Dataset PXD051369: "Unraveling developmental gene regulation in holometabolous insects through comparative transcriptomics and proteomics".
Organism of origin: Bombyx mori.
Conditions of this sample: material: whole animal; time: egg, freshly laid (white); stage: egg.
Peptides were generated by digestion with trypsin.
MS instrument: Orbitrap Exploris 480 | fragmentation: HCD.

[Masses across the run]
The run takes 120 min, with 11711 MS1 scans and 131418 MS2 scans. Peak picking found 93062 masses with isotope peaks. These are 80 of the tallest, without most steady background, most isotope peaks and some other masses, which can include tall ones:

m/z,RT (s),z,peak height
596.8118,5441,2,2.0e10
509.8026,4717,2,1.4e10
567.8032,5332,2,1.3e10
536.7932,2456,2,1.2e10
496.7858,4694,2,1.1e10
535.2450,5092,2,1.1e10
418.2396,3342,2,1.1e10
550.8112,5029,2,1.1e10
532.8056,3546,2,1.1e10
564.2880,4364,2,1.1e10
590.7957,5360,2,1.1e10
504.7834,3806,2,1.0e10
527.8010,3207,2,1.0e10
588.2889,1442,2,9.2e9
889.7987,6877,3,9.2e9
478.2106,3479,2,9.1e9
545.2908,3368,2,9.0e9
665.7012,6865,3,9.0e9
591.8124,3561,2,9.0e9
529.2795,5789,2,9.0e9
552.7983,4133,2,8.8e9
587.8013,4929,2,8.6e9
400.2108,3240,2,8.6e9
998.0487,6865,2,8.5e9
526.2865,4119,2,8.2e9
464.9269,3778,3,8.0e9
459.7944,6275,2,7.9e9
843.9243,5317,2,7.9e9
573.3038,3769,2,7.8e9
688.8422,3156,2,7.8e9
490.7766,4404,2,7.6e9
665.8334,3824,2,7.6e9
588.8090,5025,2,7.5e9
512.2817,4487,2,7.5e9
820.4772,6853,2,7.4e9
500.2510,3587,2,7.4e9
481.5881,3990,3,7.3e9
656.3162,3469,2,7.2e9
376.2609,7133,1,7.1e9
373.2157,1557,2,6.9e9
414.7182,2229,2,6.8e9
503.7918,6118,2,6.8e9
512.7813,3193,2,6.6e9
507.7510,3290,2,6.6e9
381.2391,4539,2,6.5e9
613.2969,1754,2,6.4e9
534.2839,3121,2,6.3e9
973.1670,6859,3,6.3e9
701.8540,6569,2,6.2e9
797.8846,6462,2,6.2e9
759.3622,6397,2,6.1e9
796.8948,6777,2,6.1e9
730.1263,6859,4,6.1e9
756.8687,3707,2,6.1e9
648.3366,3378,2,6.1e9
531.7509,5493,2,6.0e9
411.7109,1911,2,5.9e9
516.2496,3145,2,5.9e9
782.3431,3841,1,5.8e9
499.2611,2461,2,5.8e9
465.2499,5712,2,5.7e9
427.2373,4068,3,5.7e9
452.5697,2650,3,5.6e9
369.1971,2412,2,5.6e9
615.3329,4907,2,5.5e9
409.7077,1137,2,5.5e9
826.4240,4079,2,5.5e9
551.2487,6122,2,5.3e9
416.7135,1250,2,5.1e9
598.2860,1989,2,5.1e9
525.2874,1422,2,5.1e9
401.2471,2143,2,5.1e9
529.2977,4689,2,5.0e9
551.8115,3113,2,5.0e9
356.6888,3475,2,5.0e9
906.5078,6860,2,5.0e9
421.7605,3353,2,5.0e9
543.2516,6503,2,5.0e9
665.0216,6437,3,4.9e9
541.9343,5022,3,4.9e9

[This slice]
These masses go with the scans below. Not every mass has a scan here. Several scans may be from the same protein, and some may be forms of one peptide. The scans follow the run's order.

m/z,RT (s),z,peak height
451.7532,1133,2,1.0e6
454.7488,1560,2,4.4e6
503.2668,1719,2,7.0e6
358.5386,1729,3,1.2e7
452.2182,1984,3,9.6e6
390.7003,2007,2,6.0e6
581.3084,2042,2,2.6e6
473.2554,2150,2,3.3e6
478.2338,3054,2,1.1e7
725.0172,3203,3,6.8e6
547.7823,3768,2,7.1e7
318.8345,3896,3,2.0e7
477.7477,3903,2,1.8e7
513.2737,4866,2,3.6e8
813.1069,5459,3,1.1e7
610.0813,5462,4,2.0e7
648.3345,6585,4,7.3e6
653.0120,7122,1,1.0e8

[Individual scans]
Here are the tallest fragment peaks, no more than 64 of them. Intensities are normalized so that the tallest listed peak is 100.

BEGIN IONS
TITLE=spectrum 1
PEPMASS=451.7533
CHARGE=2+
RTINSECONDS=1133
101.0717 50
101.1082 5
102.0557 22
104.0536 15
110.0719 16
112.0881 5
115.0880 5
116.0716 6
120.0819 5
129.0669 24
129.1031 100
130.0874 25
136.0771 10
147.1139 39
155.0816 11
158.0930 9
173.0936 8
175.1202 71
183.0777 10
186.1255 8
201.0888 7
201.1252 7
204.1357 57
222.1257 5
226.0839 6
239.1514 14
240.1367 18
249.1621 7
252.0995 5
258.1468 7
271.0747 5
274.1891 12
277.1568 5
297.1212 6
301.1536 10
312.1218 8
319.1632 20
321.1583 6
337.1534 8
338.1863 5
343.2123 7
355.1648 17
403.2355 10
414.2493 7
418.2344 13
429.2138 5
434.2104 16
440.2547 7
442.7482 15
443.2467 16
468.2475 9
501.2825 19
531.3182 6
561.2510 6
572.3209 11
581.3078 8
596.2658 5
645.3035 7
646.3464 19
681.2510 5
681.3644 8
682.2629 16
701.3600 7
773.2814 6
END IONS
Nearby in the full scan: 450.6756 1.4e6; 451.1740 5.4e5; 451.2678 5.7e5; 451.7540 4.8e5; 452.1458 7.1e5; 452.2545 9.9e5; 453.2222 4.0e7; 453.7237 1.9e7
Suggested sequence: QKDIVDGK (99%)
Matched peaks: 101.0717 a1+, 101.1082 immonium K, 129.1031 y1-H2O+, 130.0874 y1-NH3+, 147.1139 y1+, 186.1255 y2-H2O+, 204.1357 y2+, 239.1514 b2-H2O+, 240.1367 b2-NH3+, 301.1536 y3-H2O+, 319.1632 y3+, 355.1648 b3-NH3+, 418.2344 y4+, 442.7482 precursor-H2O++, 443.2467 precursor-H2O++ iso1, 468.2475 b4-NH3+, 531.3182 y5+, 646.3464 y6+, 681.3644 b6-H2O+

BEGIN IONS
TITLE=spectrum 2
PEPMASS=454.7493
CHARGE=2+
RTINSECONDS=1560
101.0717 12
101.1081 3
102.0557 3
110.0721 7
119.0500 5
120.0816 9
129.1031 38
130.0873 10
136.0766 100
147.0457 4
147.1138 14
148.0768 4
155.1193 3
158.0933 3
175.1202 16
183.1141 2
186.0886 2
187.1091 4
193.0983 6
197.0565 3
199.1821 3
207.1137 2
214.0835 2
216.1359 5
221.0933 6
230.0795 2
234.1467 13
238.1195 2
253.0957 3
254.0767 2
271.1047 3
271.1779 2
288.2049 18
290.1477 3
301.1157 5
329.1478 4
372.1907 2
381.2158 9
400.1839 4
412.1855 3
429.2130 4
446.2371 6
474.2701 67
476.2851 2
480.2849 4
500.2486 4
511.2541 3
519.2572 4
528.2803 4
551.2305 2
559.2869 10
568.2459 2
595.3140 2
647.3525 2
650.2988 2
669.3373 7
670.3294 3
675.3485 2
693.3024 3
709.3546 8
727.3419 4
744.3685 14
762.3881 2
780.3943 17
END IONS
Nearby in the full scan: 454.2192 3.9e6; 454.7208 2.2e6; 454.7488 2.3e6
Suggested sequence: KANDVFSK (99%)
Matched peaks: 101.1081 a1+, 120.0816 immonium F, 129.1031 y1-H2O+, 130.0873 y1-NH3+, 147.1138 y1+, 183.1141 b2-NH3+, 216.1359 y2-H2O+, 234.1467 y2+, 301.1157 internal AND, 329.1478 internal NDV, 381.2158 y3+, 400.1839 internal ANDV, 412.1855 b4-NH3+, 429.2130 b4+, 446.2371 precursor-NH3++, 480.2849 y4+, 511.2541 b5-NH3+, 528.2803 b5+, 595.3140 y5+, 647.3525 a6+, 675.3485 b6+, 709.3546 y6+, 744.3685 b7-H2O+, 762.3881 b7+, 780.3943 y7+

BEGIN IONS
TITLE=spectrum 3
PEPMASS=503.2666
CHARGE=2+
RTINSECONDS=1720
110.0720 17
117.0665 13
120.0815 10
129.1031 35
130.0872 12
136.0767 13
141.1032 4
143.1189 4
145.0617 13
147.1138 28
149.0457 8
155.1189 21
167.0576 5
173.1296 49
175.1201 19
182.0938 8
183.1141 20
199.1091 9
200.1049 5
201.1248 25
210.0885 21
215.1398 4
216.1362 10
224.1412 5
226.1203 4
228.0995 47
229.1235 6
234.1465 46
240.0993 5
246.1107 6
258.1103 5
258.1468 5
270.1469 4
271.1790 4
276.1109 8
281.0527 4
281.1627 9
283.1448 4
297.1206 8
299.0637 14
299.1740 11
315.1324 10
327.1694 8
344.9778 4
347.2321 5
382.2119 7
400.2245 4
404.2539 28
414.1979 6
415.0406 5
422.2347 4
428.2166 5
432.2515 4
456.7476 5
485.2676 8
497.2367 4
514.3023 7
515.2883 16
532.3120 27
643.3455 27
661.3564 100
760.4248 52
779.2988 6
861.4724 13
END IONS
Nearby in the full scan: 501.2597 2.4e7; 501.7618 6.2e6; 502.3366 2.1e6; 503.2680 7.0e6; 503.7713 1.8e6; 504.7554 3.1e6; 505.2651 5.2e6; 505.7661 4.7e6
Suggested sequence: GSTVEQGISK (99%)
Matched peaks: 117.0665 a2+, 129.1031 y1-H2O+, 130.0872 y1-NH3+, 145.0617 b2+, 147.1138 y1+, 173.1296 internal TV-CO, 183.1141 internal TV-H2O, 201.1248 internal TV, 216.1362 y2-H2O+, 228.0995 b3-H2O+, 234.1465 y2+, 240.0993 internal EQ-H2O, 246.1107 b3+, 258.1103 internal EQ, 258.1468 y5-NH3++, 297.1206 internal EQG-H2O, 299.1740 internal QGI, 315.1324 internal EQG, 327.1694 b4-H2O+, 347.2321 y3+, 404.2539 y4+, 414.1979 internal VEQG, 422.2347 y8-H2O++, 428.2166 internal EQGI, 514.3023 y5-H2O+, 515.2883 y5-NH3+, 532.3120 y5+, 643.3455 y6-H2O+, 661.3564 y6+, 760.4248 y7+, 861.4724 y8+

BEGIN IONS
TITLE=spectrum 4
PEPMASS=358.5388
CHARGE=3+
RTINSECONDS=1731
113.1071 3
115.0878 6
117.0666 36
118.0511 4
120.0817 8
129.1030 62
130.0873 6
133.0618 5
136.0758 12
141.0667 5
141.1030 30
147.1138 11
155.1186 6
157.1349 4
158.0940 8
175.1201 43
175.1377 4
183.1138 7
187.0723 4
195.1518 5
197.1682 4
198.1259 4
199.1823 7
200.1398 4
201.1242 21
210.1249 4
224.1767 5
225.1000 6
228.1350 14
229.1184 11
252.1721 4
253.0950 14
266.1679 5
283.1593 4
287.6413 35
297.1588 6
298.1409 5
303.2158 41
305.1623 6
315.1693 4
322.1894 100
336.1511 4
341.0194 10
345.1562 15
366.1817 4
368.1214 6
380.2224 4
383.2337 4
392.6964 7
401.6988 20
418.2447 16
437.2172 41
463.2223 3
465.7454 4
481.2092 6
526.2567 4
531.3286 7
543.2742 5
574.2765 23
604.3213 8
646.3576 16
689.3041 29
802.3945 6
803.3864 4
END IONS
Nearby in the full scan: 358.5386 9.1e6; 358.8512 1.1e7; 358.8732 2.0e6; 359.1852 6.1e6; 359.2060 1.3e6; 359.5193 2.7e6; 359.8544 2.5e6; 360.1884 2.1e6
Suggested sequence: KADIDLDKR (99%)
Matched peaks: 158.0940 y1-NH3+, 175.1201 y1+, 183.1138 b2-NH3+, 200.1398 b2+, 266.1679 y4++, 297.1588 b3-H2O+, 298.1409 b3-NH3+, 303.2158 y2+, 315.1693 b3+, 380.2224 y6++, 418.2447 y3+, 526.2567 b5-NH3+, 531.3286 y4+, 543.2742 b5+, 646.3576 y5+

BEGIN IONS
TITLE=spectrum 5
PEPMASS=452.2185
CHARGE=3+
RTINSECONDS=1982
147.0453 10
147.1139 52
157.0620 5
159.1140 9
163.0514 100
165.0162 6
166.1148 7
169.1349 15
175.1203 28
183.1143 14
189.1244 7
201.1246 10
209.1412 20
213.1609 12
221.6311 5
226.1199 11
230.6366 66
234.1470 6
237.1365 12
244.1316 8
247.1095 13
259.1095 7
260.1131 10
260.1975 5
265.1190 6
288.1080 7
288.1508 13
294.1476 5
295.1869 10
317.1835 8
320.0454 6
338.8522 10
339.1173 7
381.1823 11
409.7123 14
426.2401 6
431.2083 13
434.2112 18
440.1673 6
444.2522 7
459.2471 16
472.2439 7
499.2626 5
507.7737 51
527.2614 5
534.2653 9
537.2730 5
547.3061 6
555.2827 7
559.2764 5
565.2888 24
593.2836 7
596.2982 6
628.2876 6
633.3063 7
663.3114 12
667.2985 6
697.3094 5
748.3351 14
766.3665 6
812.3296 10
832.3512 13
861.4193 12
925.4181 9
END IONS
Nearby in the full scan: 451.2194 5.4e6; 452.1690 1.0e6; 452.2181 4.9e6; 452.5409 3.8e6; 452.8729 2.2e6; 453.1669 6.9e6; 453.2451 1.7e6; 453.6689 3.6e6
Suggested sequence: VSDKLDC(cam)GVSM(ox)K (90%)
Matched peaks: 147.1139 y1+, 159.1140 a2+, 294.1476 y2+, 317.1835 y3-CH4SO+, 381.1823 y3+, 527.2614 y9++, 537.2730 y5+, 628.2876 y11++, 633.3063 y6-CH4SO+, 697.3094 y6+, 748.3351 y7-CH4SO+, 812.3296 y7+, 861.4193 y8-CH4SO+, 925.4181 y8+

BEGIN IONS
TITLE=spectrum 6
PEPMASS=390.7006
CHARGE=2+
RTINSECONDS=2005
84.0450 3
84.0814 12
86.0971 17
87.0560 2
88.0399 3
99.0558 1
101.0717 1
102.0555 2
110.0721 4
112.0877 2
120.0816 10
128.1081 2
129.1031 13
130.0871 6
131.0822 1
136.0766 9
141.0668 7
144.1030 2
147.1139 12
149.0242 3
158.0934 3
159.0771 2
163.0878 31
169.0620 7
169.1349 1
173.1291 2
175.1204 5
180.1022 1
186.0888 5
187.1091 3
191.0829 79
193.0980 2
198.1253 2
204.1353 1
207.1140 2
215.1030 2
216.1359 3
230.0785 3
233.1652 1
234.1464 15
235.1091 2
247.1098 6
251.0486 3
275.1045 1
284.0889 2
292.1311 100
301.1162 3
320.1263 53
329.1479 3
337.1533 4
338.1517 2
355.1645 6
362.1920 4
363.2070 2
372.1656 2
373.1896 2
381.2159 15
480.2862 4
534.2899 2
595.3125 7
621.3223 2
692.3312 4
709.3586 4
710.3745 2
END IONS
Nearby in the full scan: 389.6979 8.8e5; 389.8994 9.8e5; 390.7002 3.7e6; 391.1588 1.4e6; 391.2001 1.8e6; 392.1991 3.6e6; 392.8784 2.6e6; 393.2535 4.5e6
Compared with scan 2, this peptide measures about 128.10 Da lighter. The peaks in common include scan 2's y1+, y2+, y3+, y4+, y5+ and y6+. Shifted by that mass: scan 2's b4+ to 301.1162 (b3+ here).
Suggested sequence: ANDVFSK (99%)
Matched peaks: 84.0814 immonium K-NH3, 87.0560 immonium N, 88.0399 immonium D, 120.0816 immonium F, 129.1031 y1-H2O+, 130.0871 y1-NH3+, 147.1139 y1+, 158.0934 a2+, 169.0620 b2-NH3+, 186.0888 b2+, 216.1359 y2-H2O+, 234.1464 y2+, 284.0889 b3-NH3+, 301.1162 b3+, 363.2070 y3-H2O+, 381.2159 y3+, 480.2862 y4+, 595.3125 y5+, 692.3312 y6-NH3+, 709.3586 y6+

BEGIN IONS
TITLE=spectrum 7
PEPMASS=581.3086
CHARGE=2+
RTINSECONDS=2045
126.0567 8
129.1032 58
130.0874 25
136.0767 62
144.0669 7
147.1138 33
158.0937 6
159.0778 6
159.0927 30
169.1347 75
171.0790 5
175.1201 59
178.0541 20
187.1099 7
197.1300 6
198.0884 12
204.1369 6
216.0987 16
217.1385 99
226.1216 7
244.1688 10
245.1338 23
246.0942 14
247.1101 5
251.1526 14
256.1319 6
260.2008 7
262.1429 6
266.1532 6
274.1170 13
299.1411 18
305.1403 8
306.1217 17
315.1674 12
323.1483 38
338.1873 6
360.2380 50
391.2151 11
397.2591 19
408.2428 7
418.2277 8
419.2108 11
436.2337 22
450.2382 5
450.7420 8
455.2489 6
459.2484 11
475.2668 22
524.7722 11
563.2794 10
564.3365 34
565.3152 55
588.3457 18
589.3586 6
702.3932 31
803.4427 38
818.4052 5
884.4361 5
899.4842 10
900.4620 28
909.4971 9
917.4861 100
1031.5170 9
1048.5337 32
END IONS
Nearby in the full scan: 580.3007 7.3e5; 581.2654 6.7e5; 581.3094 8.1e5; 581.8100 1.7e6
Suggested sequence: IMNTNIDGKR (99%)
Matched peaks: 158.0937 y1-NH3+, 175.1201 y1+, 198.0884 internal NT-H2O, 216.0987 internal NT, 217.1385 a2+, 245.1338 b2+, 246.0942 internal MN, 360.2380 y3+, 450.2382 y8-H2O++, 459.2484 y8++, 475.2668 y4+, 524.7722 y9++, 588.3457 y5+, 702.3932 y6+, 803.4427 y7+, 899.4842 y8-H2O+, 900.4620 y8-NH3+, 917.4861 y8+, 1048.5337 y9+

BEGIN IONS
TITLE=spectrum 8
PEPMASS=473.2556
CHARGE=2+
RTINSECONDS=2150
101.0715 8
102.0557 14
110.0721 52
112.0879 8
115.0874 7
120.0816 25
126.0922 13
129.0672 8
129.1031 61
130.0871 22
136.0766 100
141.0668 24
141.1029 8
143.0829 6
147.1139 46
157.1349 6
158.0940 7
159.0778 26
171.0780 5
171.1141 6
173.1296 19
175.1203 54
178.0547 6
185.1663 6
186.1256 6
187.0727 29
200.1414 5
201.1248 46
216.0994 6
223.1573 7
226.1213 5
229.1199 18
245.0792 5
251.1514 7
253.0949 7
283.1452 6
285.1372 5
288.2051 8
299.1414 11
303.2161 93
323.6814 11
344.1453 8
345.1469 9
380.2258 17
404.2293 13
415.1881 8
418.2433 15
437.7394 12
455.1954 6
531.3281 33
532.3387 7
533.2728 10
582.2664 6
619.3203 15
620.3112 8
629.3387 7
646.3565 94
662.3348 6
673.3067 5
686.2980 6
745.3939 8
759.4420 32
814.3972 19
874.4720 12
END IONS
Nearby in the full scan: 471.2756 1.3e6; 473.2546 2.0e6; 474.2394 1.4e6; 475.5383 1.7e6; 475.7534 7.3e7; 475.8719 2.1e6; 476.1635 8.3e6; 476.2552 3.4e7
Relative to scan 4, this peptide measures about 128.10 Da lighter. Recurring here: that scan's y1+, y2+, y3+, y4+, y5+ and y6++. Moved by the same mass: that scan's b3+ to 187.0727 (b2+ here).
Suggested sequence: ADIDLDKR (99%)
Matched peaks: 112.0879 immonium R-NH3, 158.0940 y1-NH3+, 159.0778 a2+, 175.1203 y1+, 187.0727 b2+, 303.2161 y2+, 323.6814 y5++, 344.1453 internal DID, 380.2258 y6++, 415.1881 b4+, 418.2433 y3+, 437.7394 y7++, 531.3281 y4+, 646.3565 y5+, 759.4420 y6+, 874.4720 y7+

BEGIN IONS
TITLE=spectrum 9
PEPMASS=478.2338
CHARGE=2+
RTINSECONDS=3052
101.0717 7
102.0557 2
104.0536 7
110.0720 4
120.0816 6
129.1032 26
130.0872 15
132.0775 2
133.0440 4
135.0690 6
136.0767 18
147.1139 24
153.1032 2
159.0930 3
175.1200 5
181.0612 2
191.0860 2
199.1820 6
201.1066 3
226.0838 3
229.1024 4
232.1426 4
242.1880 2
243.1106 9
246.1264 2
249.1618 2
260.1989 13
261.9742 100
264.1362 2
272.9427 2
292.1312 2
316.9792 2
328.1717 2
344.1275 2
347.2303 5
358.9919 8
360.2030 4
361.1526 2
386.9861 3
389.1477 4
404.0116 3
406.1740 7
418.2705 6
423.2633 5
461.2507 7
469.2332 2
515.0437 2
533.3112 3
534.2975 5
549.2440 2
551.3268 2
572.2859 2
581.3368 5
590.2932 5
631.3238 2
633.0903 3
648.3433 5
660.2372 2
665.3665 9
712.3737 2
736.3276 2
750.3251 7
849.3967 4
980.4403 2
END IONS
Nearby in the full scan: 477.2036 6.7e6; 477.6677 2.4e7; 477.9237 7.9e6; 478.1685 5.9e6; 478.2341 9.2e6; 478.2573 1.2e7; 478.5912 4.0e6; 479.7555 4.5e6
Suggested sequence: QDMYASLK (99%)
Matched peaks: 101.0717 a1+, 104.0536 immonium M, 129.1032 y1-H2O+, 130.0872 y1-NH3+, 136.0767 immonium Y, 147.1139 y1+, 226.0838 b2-H2O+, 242.1880 y2-H2O+, 260.1989 y2+, 347.2303 y3+, 418.2705 y4+, 469.2332 precursor-H2O++, 581.3368 y5+, 712.3737 y6+
Probable co-eluting peptide: LLKPMVC(cam)ETGQR (3+, m/z 477.92): 175.1200 y1+, 360.2030 y3+, 461.2507 y4+, 590.2932 y5+, 750.3251 y6+, 849.3967 y7+, 980.4403 y8+

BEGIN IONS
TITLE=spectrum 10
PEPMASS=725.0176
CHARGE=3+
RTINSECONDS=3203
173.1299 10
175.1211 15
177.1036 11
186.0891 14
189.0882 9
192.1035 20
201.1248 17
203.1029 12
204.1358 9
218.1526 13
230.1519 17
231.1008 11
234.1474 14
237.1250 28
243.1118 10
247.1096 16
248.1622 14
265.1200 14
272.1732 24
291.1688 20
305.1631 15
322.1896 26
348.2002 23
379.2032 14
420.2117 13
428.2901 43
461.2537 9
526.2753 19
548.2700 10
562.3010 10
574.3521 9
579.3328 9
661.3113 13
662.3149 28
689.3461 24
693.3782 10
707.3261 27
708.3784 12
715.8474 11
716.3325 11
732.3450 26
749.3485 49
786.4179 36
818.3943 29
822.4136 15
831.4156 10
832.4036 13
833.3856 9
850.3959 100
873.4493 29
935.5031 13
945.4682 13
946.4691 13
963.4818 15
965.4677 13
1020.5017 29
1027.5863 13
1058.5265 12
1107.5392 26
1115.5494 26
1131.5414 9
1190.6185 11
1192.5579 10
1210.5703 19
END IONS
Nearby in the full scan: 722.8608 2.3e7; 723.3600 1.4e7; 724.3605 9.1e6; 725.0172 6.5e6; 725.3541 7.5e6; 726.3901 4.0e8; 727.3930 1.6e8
Suggested sequence: TKSESGVEFTSGITSNQESGK (99%)
Matched peaks: 204.1358 y2+, 230.1519 b2+, 291.1688 y3+, 420.2117 y4+, 548.2700 y5+, 662.3149 y6+, 689.3461 b7+, 749.3485 y7+, 818.3943 b8+, 850.3959 y8+, 945.4682 y9-H2O+, 946.4691 y9-H2O+ iso1, 963.4818 y9+, 965.4677 b9+, 1020.5017 y10+, 1107.5392 y11+, 1192.5579 b12-H2O+, 1210.5703 b12+

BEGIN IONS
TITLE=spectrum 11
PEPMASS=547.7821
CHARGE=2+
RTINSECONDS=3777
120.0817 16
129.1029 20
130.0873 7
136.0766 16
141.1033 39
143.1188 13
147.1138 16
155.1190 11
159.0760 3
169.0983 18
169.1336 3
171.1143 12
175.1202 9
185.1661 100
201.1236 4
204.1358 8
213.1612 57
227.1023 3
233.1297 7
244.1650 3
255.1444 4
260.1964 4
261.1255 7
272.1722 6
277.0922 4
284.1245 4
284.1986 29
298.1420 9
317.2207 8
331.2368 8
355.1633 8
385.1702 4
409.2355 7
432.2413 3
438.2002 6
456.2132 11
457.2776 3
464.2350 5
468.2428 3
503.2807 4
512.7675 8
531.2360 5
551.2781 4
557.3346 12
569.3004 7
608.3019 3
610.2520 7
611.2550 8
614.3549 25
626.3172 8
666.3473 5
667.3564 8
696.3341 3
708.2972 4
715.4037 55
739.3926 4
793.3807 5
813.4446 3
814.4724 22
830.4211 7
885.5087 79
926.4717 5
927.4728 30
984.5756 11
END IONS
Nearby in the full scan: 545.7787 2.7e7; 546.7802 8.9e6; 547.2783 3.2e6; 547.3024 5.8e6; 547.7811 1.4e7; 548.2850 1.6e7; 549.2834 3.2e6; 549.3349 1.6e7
Suggested sequence: APPYYADLGK (99%)
Matched peaks: 129.1029 y1-H2O+, 130.0873 y1-NH3+, 136.0766 immonium Y, 141.1033 a2+, 147.1138 y1+, 169.0983 b2+, 204.1358 y2+, 317.2207 y3+, 432.2413 y4+, 503.2807 y5+, 666.3473 y6+, 926.4717 y8+

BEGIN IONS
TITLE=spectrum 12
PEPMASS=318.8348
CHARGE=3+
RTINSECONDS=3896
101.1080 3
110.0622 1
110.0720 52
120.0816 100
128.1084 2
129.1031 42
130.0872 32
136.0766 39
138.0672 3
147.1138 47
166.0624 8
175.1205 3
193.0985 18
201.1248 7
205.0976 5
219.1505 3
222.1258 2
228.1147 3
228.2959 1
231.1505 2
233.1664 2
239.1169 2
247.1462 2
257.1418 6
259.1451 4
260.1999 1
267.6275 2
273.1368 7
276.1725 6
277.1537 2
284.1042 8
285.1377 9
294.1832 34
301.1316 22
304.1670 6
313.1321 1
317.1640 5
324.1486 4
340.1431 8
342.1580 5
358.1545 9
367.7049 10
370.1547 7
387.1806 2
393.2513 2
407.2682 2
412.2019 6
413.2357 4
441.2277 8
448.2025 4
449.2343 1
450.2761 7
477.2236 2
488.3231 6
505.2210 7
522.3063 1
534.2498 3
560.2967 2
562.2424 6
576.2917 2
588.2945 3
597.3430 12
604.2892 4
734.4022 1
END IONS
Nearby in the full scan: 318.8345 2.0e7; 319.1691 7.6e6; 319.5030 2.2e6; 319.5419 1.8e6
Suggested sequence: GYHFGVFK (99%)
Matched peaks: 101.1080 immonium K, 110.0720 immonium H, 120.0816 immonium F, 129.1031 y1-H2O+, 130.0872 y1-NH3+, 136.0766 immonium Y, 147.1138 y1+, 193.0985 a2+, 205.0976 internal FG, 219.1505 internal VF-CO, 247.1462 internal VF, 257.1418 internal HF-CO, 273.1368 internal YH-CO, 276.1725 y2-H2O+, 277.1537 y2-NH3+, 285.1377 internal HF, 294.1832 y2+, 301.1316 internal YH, 304.1670 internal FGV, 340.1431 b3-H2O+, 342.1580 internal HFG, 358.1545 b3+, 367.7049 y6++, 393.2513 y3+, 441.2277 internal HFGV, 448.2025 internal YHF, 449.2343 y7++, 450.2761 y4+, 477.2236 a4+, 505.2210 b4+, 534.2498 a5+, 562.2424 b5+, 597.3430 y5+, 734.4022 y6+

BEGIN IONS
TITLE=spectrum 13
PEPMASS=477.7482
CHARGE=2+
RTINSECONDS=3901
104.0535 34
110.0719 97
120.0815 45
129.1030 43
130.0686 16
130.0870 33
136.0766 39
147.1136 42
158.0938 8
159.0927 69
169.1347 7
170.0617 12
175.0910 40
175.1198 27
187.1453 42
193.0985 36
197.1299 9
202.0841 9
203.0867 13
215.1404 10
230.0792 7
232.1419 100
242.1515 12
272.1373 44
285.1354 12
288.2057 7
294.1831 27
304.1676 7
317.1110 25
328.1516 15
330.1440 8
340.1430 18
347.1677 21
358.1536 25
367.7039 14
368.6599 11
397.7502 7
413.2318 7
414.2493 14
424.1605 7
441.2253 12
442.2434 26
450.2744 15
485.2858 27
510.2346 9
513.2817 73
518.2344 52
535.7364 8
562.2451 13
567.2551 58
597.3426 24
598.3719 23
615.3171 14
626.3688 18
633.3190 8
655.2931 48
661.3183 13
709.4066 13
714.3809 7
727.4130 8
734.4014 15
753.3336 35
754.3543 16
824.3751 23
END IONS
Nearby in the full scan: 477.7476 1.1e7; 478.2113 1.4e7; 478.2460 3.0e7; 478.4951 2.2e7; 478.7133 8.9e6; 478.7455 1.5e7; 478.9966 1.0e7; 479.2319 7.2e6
Same neutral mass as scan 12, in a different charge state and at about the same time. Recurring here: that scan's b3+, b5+, y1+, y2+, y4+, y5+, y6+ and y6++.
Suggested sequence: GYHFGVFK (99%)
Matched peaks: 110.0719 immonium H, 120.0815 immonium F, 129.1030 y1-H2O+, 130.0870 y1-NH3+, 136.0766 immonium Y, 147.1136 y1+, 193.0985 a2+, 294.1831 y2+, 304.1676 internal FGV, 340.1430 b3-H2O+, 358.1536 b3+, 367.7039 y6++, 441.2253 internal HFGV, 450.2744 y4+, 562.2451 b5+, 597.3426 y5+, 633.3190 a6+, 661.3183 b6+, 734.4014 y6+
Probable co-eluting peptide: RDGLALTLSNDVHGNDGR (4+, m/z 478.24): 175.1198 y1+, 232.1419 y2+, 272.1373 b2+, 347.1677 y3+, 442.2434 b4+, 513.2817 b5+, 518.2344 y5+, 626.3688 b6+, 655.2931 y6+, 727.4130 b7+

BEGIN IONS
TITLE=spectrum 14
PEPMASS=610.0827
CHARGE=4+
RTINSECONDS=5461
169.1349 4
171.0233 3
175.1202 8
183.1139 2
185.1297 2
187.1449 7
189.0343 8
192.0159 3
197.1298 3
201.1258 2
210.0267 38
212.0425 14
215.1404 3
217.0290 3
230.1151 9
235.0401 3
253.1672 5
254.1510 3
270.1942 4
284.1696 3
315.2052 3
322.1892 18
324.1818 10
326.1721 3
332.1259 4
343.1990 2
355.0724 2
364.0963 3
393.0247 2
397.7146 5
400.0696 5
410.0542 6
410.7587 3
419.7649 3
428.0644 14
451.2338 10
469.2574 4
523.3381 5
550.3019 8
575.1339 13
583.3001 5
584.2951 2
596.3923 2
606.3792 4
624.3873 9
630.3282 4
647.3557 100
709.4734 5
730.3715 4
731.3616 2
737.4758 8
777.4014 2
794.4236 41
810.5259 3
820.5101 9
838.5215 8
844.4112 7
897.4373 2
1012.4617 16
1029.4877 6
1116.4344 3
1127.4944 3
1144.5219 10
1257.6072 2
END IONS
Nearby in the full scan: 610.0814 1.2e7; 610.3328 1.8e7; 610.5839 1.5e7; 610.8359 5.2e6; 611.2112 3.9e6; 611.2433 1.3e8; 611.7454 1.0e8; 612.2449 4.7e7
Suggested sequence: LRPGVTLTLSAAIDGQNFNAGGHK (99%)
Matched peaks: 175.1202 b3-H2O++, 230.1151 internal SAA, 253.1672 b2-NH3+, 254.1510 internal PGV, 270.1942 b2+, 284.1696 y2+, 343.1990 internal LSAA, 410.7587 b8-H2O++, 419.7649 b8++, 469.2574 y5+, 523.3381 b5+, 583.3001 y6+, 596.3923 a6+, 606.3792 b6-H2O+, 624.3873 b6+, 709.4734 a7+, 730.3715 y7+, 737.4758 b7+, 810.5259 a8+, 820.5101 b8-H2O+, 838.5215 b8+, 844.4112 y8+, 1012.4617 y10-NH3+, 1029.4877 y10+, 1127.4944 y11-NH3+, 1144.5219 y11+, 1257.6072 y12+

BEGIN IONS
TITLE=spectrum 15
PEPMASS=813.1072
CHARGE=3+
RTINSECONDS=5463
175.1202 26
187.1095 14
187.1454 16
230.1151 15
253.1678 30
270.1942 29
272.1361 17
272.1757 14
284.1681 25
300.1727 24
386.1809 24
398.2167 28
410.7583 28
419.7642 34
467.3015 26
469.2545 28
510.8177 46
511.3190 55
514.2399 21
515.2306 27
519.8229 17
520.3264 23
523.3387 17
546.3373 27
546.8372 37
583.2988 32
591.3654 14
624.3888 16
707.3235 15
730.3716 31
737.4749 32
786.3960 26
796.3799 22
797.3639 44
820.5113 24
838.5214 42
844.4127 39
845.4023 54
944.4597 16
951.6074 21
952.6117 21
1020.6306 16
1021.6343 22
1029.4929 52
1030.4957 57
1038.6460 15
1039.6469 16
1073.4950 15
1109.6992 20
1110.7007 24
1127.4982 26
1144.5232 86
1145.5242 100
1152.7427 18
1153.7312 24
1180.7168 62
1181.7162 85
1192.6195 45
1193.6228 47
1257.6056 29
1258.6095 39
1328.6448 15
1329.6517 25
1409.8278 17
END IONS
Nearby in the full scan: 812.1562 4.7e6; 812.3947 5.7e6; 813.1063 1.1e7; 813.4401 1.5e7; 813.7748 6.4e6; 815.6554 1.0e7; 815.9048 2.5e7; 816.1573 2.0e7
Same neutral mass as scan 14, at another charge and at about the same time. Recurring here: scan 14's b8++, y5+, y6+, y7+, y8+, y10+, y11+ and y12+.
Suggested sequence: LRPGVTLTLSAAIDGQNFNAGGHK (99%)
Matched peaks: 175.1202 b3-H2O++, 230.1151 internal SAA, 253.1678 b2-NH3+, 270.1942 b2+, 398.2167 y4+, 410.7583 b8-H2O++, 419.7642 b8++, 467.3015 b9-H2O++, 469.2545 y5+, 510.8177 b10-H2O++, 511.3190 b10-H2O++ iso1, 519.8229 b10++, 523.3387 b5+, 546.3373 b11-H2O++, 583.2988 y6+, 624.3888 b6+, 730.3716 y7+, 737.4749 b7+, 820.5113 b8-H2O+, 838.5214 b8+, 844.4127 y8+, 951.6074 b9+, 952.6117 b9+ iso1, 1020.6306 b10-H2O+, 1029.4929 y10+, 1030.4957 y10+ iso1, 1038.6460 b10+, 1039.6469 b10+ iso1, 1127.4982 y11-NH3+, 1144.5232 y11+, 1145.5242 y11+ iso1, 1180.7168 b12+, 1181.7162 b12+ iso1, 1257.6056 y12+, 1258.6095 y12+ iso1, 1328.6448 y13+

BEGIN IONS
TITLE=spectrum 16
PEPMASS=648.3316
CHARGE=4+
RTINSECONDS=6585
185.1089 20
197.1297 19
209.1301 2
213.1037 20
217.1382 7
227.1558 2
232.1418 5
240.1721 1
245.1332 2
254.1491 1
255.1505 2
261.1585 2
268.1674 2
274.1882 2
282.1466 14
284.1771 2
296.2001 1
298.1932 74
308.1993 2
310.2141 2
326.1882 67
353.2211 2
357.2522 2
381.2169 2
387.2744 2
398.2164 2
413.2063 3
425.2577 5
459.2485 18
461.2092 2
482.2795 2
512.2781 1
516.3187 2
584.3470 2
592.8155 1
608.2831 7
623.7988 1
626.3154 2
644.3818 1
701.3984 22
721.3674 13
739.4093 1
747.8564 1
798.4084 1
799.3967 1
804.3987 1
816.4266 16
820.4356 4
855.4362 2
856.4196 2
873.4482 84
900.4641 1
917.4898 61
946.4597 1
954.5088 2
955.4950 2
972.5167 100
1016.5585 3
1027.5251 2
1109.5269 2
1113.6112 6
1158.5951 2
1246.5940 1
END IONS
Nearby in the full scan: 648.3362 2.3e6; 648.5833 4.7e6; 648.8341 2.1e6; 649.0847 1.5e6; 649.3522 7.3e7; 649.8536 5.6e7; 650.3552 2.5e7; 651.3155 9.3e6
Suggested sequence: IMPVTDVNIITFHYFQC(cam)IHNK (90%)
Matched peaks: 217.1382 a2+, 245.1332 b2+, 261.1585 y2+, 398.2164 y3+, 623.7988 y9++, 747.8564 y11++, 799.3967 y6+, 804.3987 y12++, 946.4597 y7+, 1109.5269 y8+, 1246.5940 y9+

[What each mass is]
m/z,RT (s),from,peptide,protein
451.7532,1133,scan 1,QKDIVDGK,Small ribosomal subunit protein uS13 (A0A8R2R8E3)
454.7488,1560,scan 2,KANDVFSK,Voltage-dependent anion-selective channel protein 3 (A0A8R2APP9)
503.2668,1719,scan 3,GSTVEQGISK,BmRPA2
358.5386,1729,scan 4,KADIDLDKR,Small ribosomal subunit protein uS13 (A0A8R2R8E3)
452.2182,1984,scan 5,VSDKLDC(cam)GVSM(ox)K,Voltage-dependent anion-selective channel protein 3 (A0A8R2APP9)
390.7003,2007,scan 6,ANDVFSK,Voltage-dependent anion-selective channel protein 3 (A0A8R2APP9)
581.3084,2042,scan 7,IMNTNIDGKR,Small ribosomal subunit protein uS13 (A0A8R2R8E3)
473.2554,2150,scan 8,ADIDLDKR,Small ribosomal subunit protein uS13 (A0A8R2R8E3)
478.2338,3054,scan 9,QDMYASLK,BmRPA2
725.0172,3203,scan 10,TKSESGVEFTSGITSNQESGK,Voltage-dependent anion-selective channel protein 3 (A0A8R2APP9)
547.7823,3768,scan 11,APPYYADLGK,Voltage-dependent anion-selective channel protein 3 (A0A8R2APP9)
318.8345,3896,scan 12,GYHFGVFK,Voltage-dependent anion-selective channel protein 3 (A0A8R2APP9)
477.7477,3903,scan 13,GYHFGVFK,Voltage-dependent anion-selective channel protein 3 (A0A8R2APP9)
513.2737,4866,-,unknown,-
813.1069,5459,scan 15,LRPGVTLTLSAAIDGQNFNAGGHK,Voltage-dependent anion-selective channel protein 3 (A0A8R2APP9)
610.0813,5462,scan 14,LRPGVTLTLSAAIDGQNFNAGGHK,Voltage-dependent anion-selective channel protein 3 (A0A8R2APP9)
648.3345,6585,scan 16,IMPVTDVNIITFHYFQC(cam)IHNK,BmRPA2
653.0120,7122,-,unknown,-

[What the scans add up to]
- Scans 1, 4, 7 and 8: 4 peptides of Small ribosomal subunit protein uS13 (692720, A0A8R2R8E3). These scans cover residues 17-26, 49-57 and 89-96 of its 154 residues.
- Scans 2, 5, 6, 10, 11, 12, 13, 14 and 15: 7 peptides of Voltage-dependent anion-selective channel protein 3 (101739703, A0A8R2APP9). These scans cover residues 86-111, 116-136, 281-292 and 334-357 of its 366 residues.
- Scans 3, 9 and 16: 3 peptides of Replication protein A middle subunit (BmRPA2, Q5TLD2). These scans cover residues 134-154 and 206-223 of its 259 residues.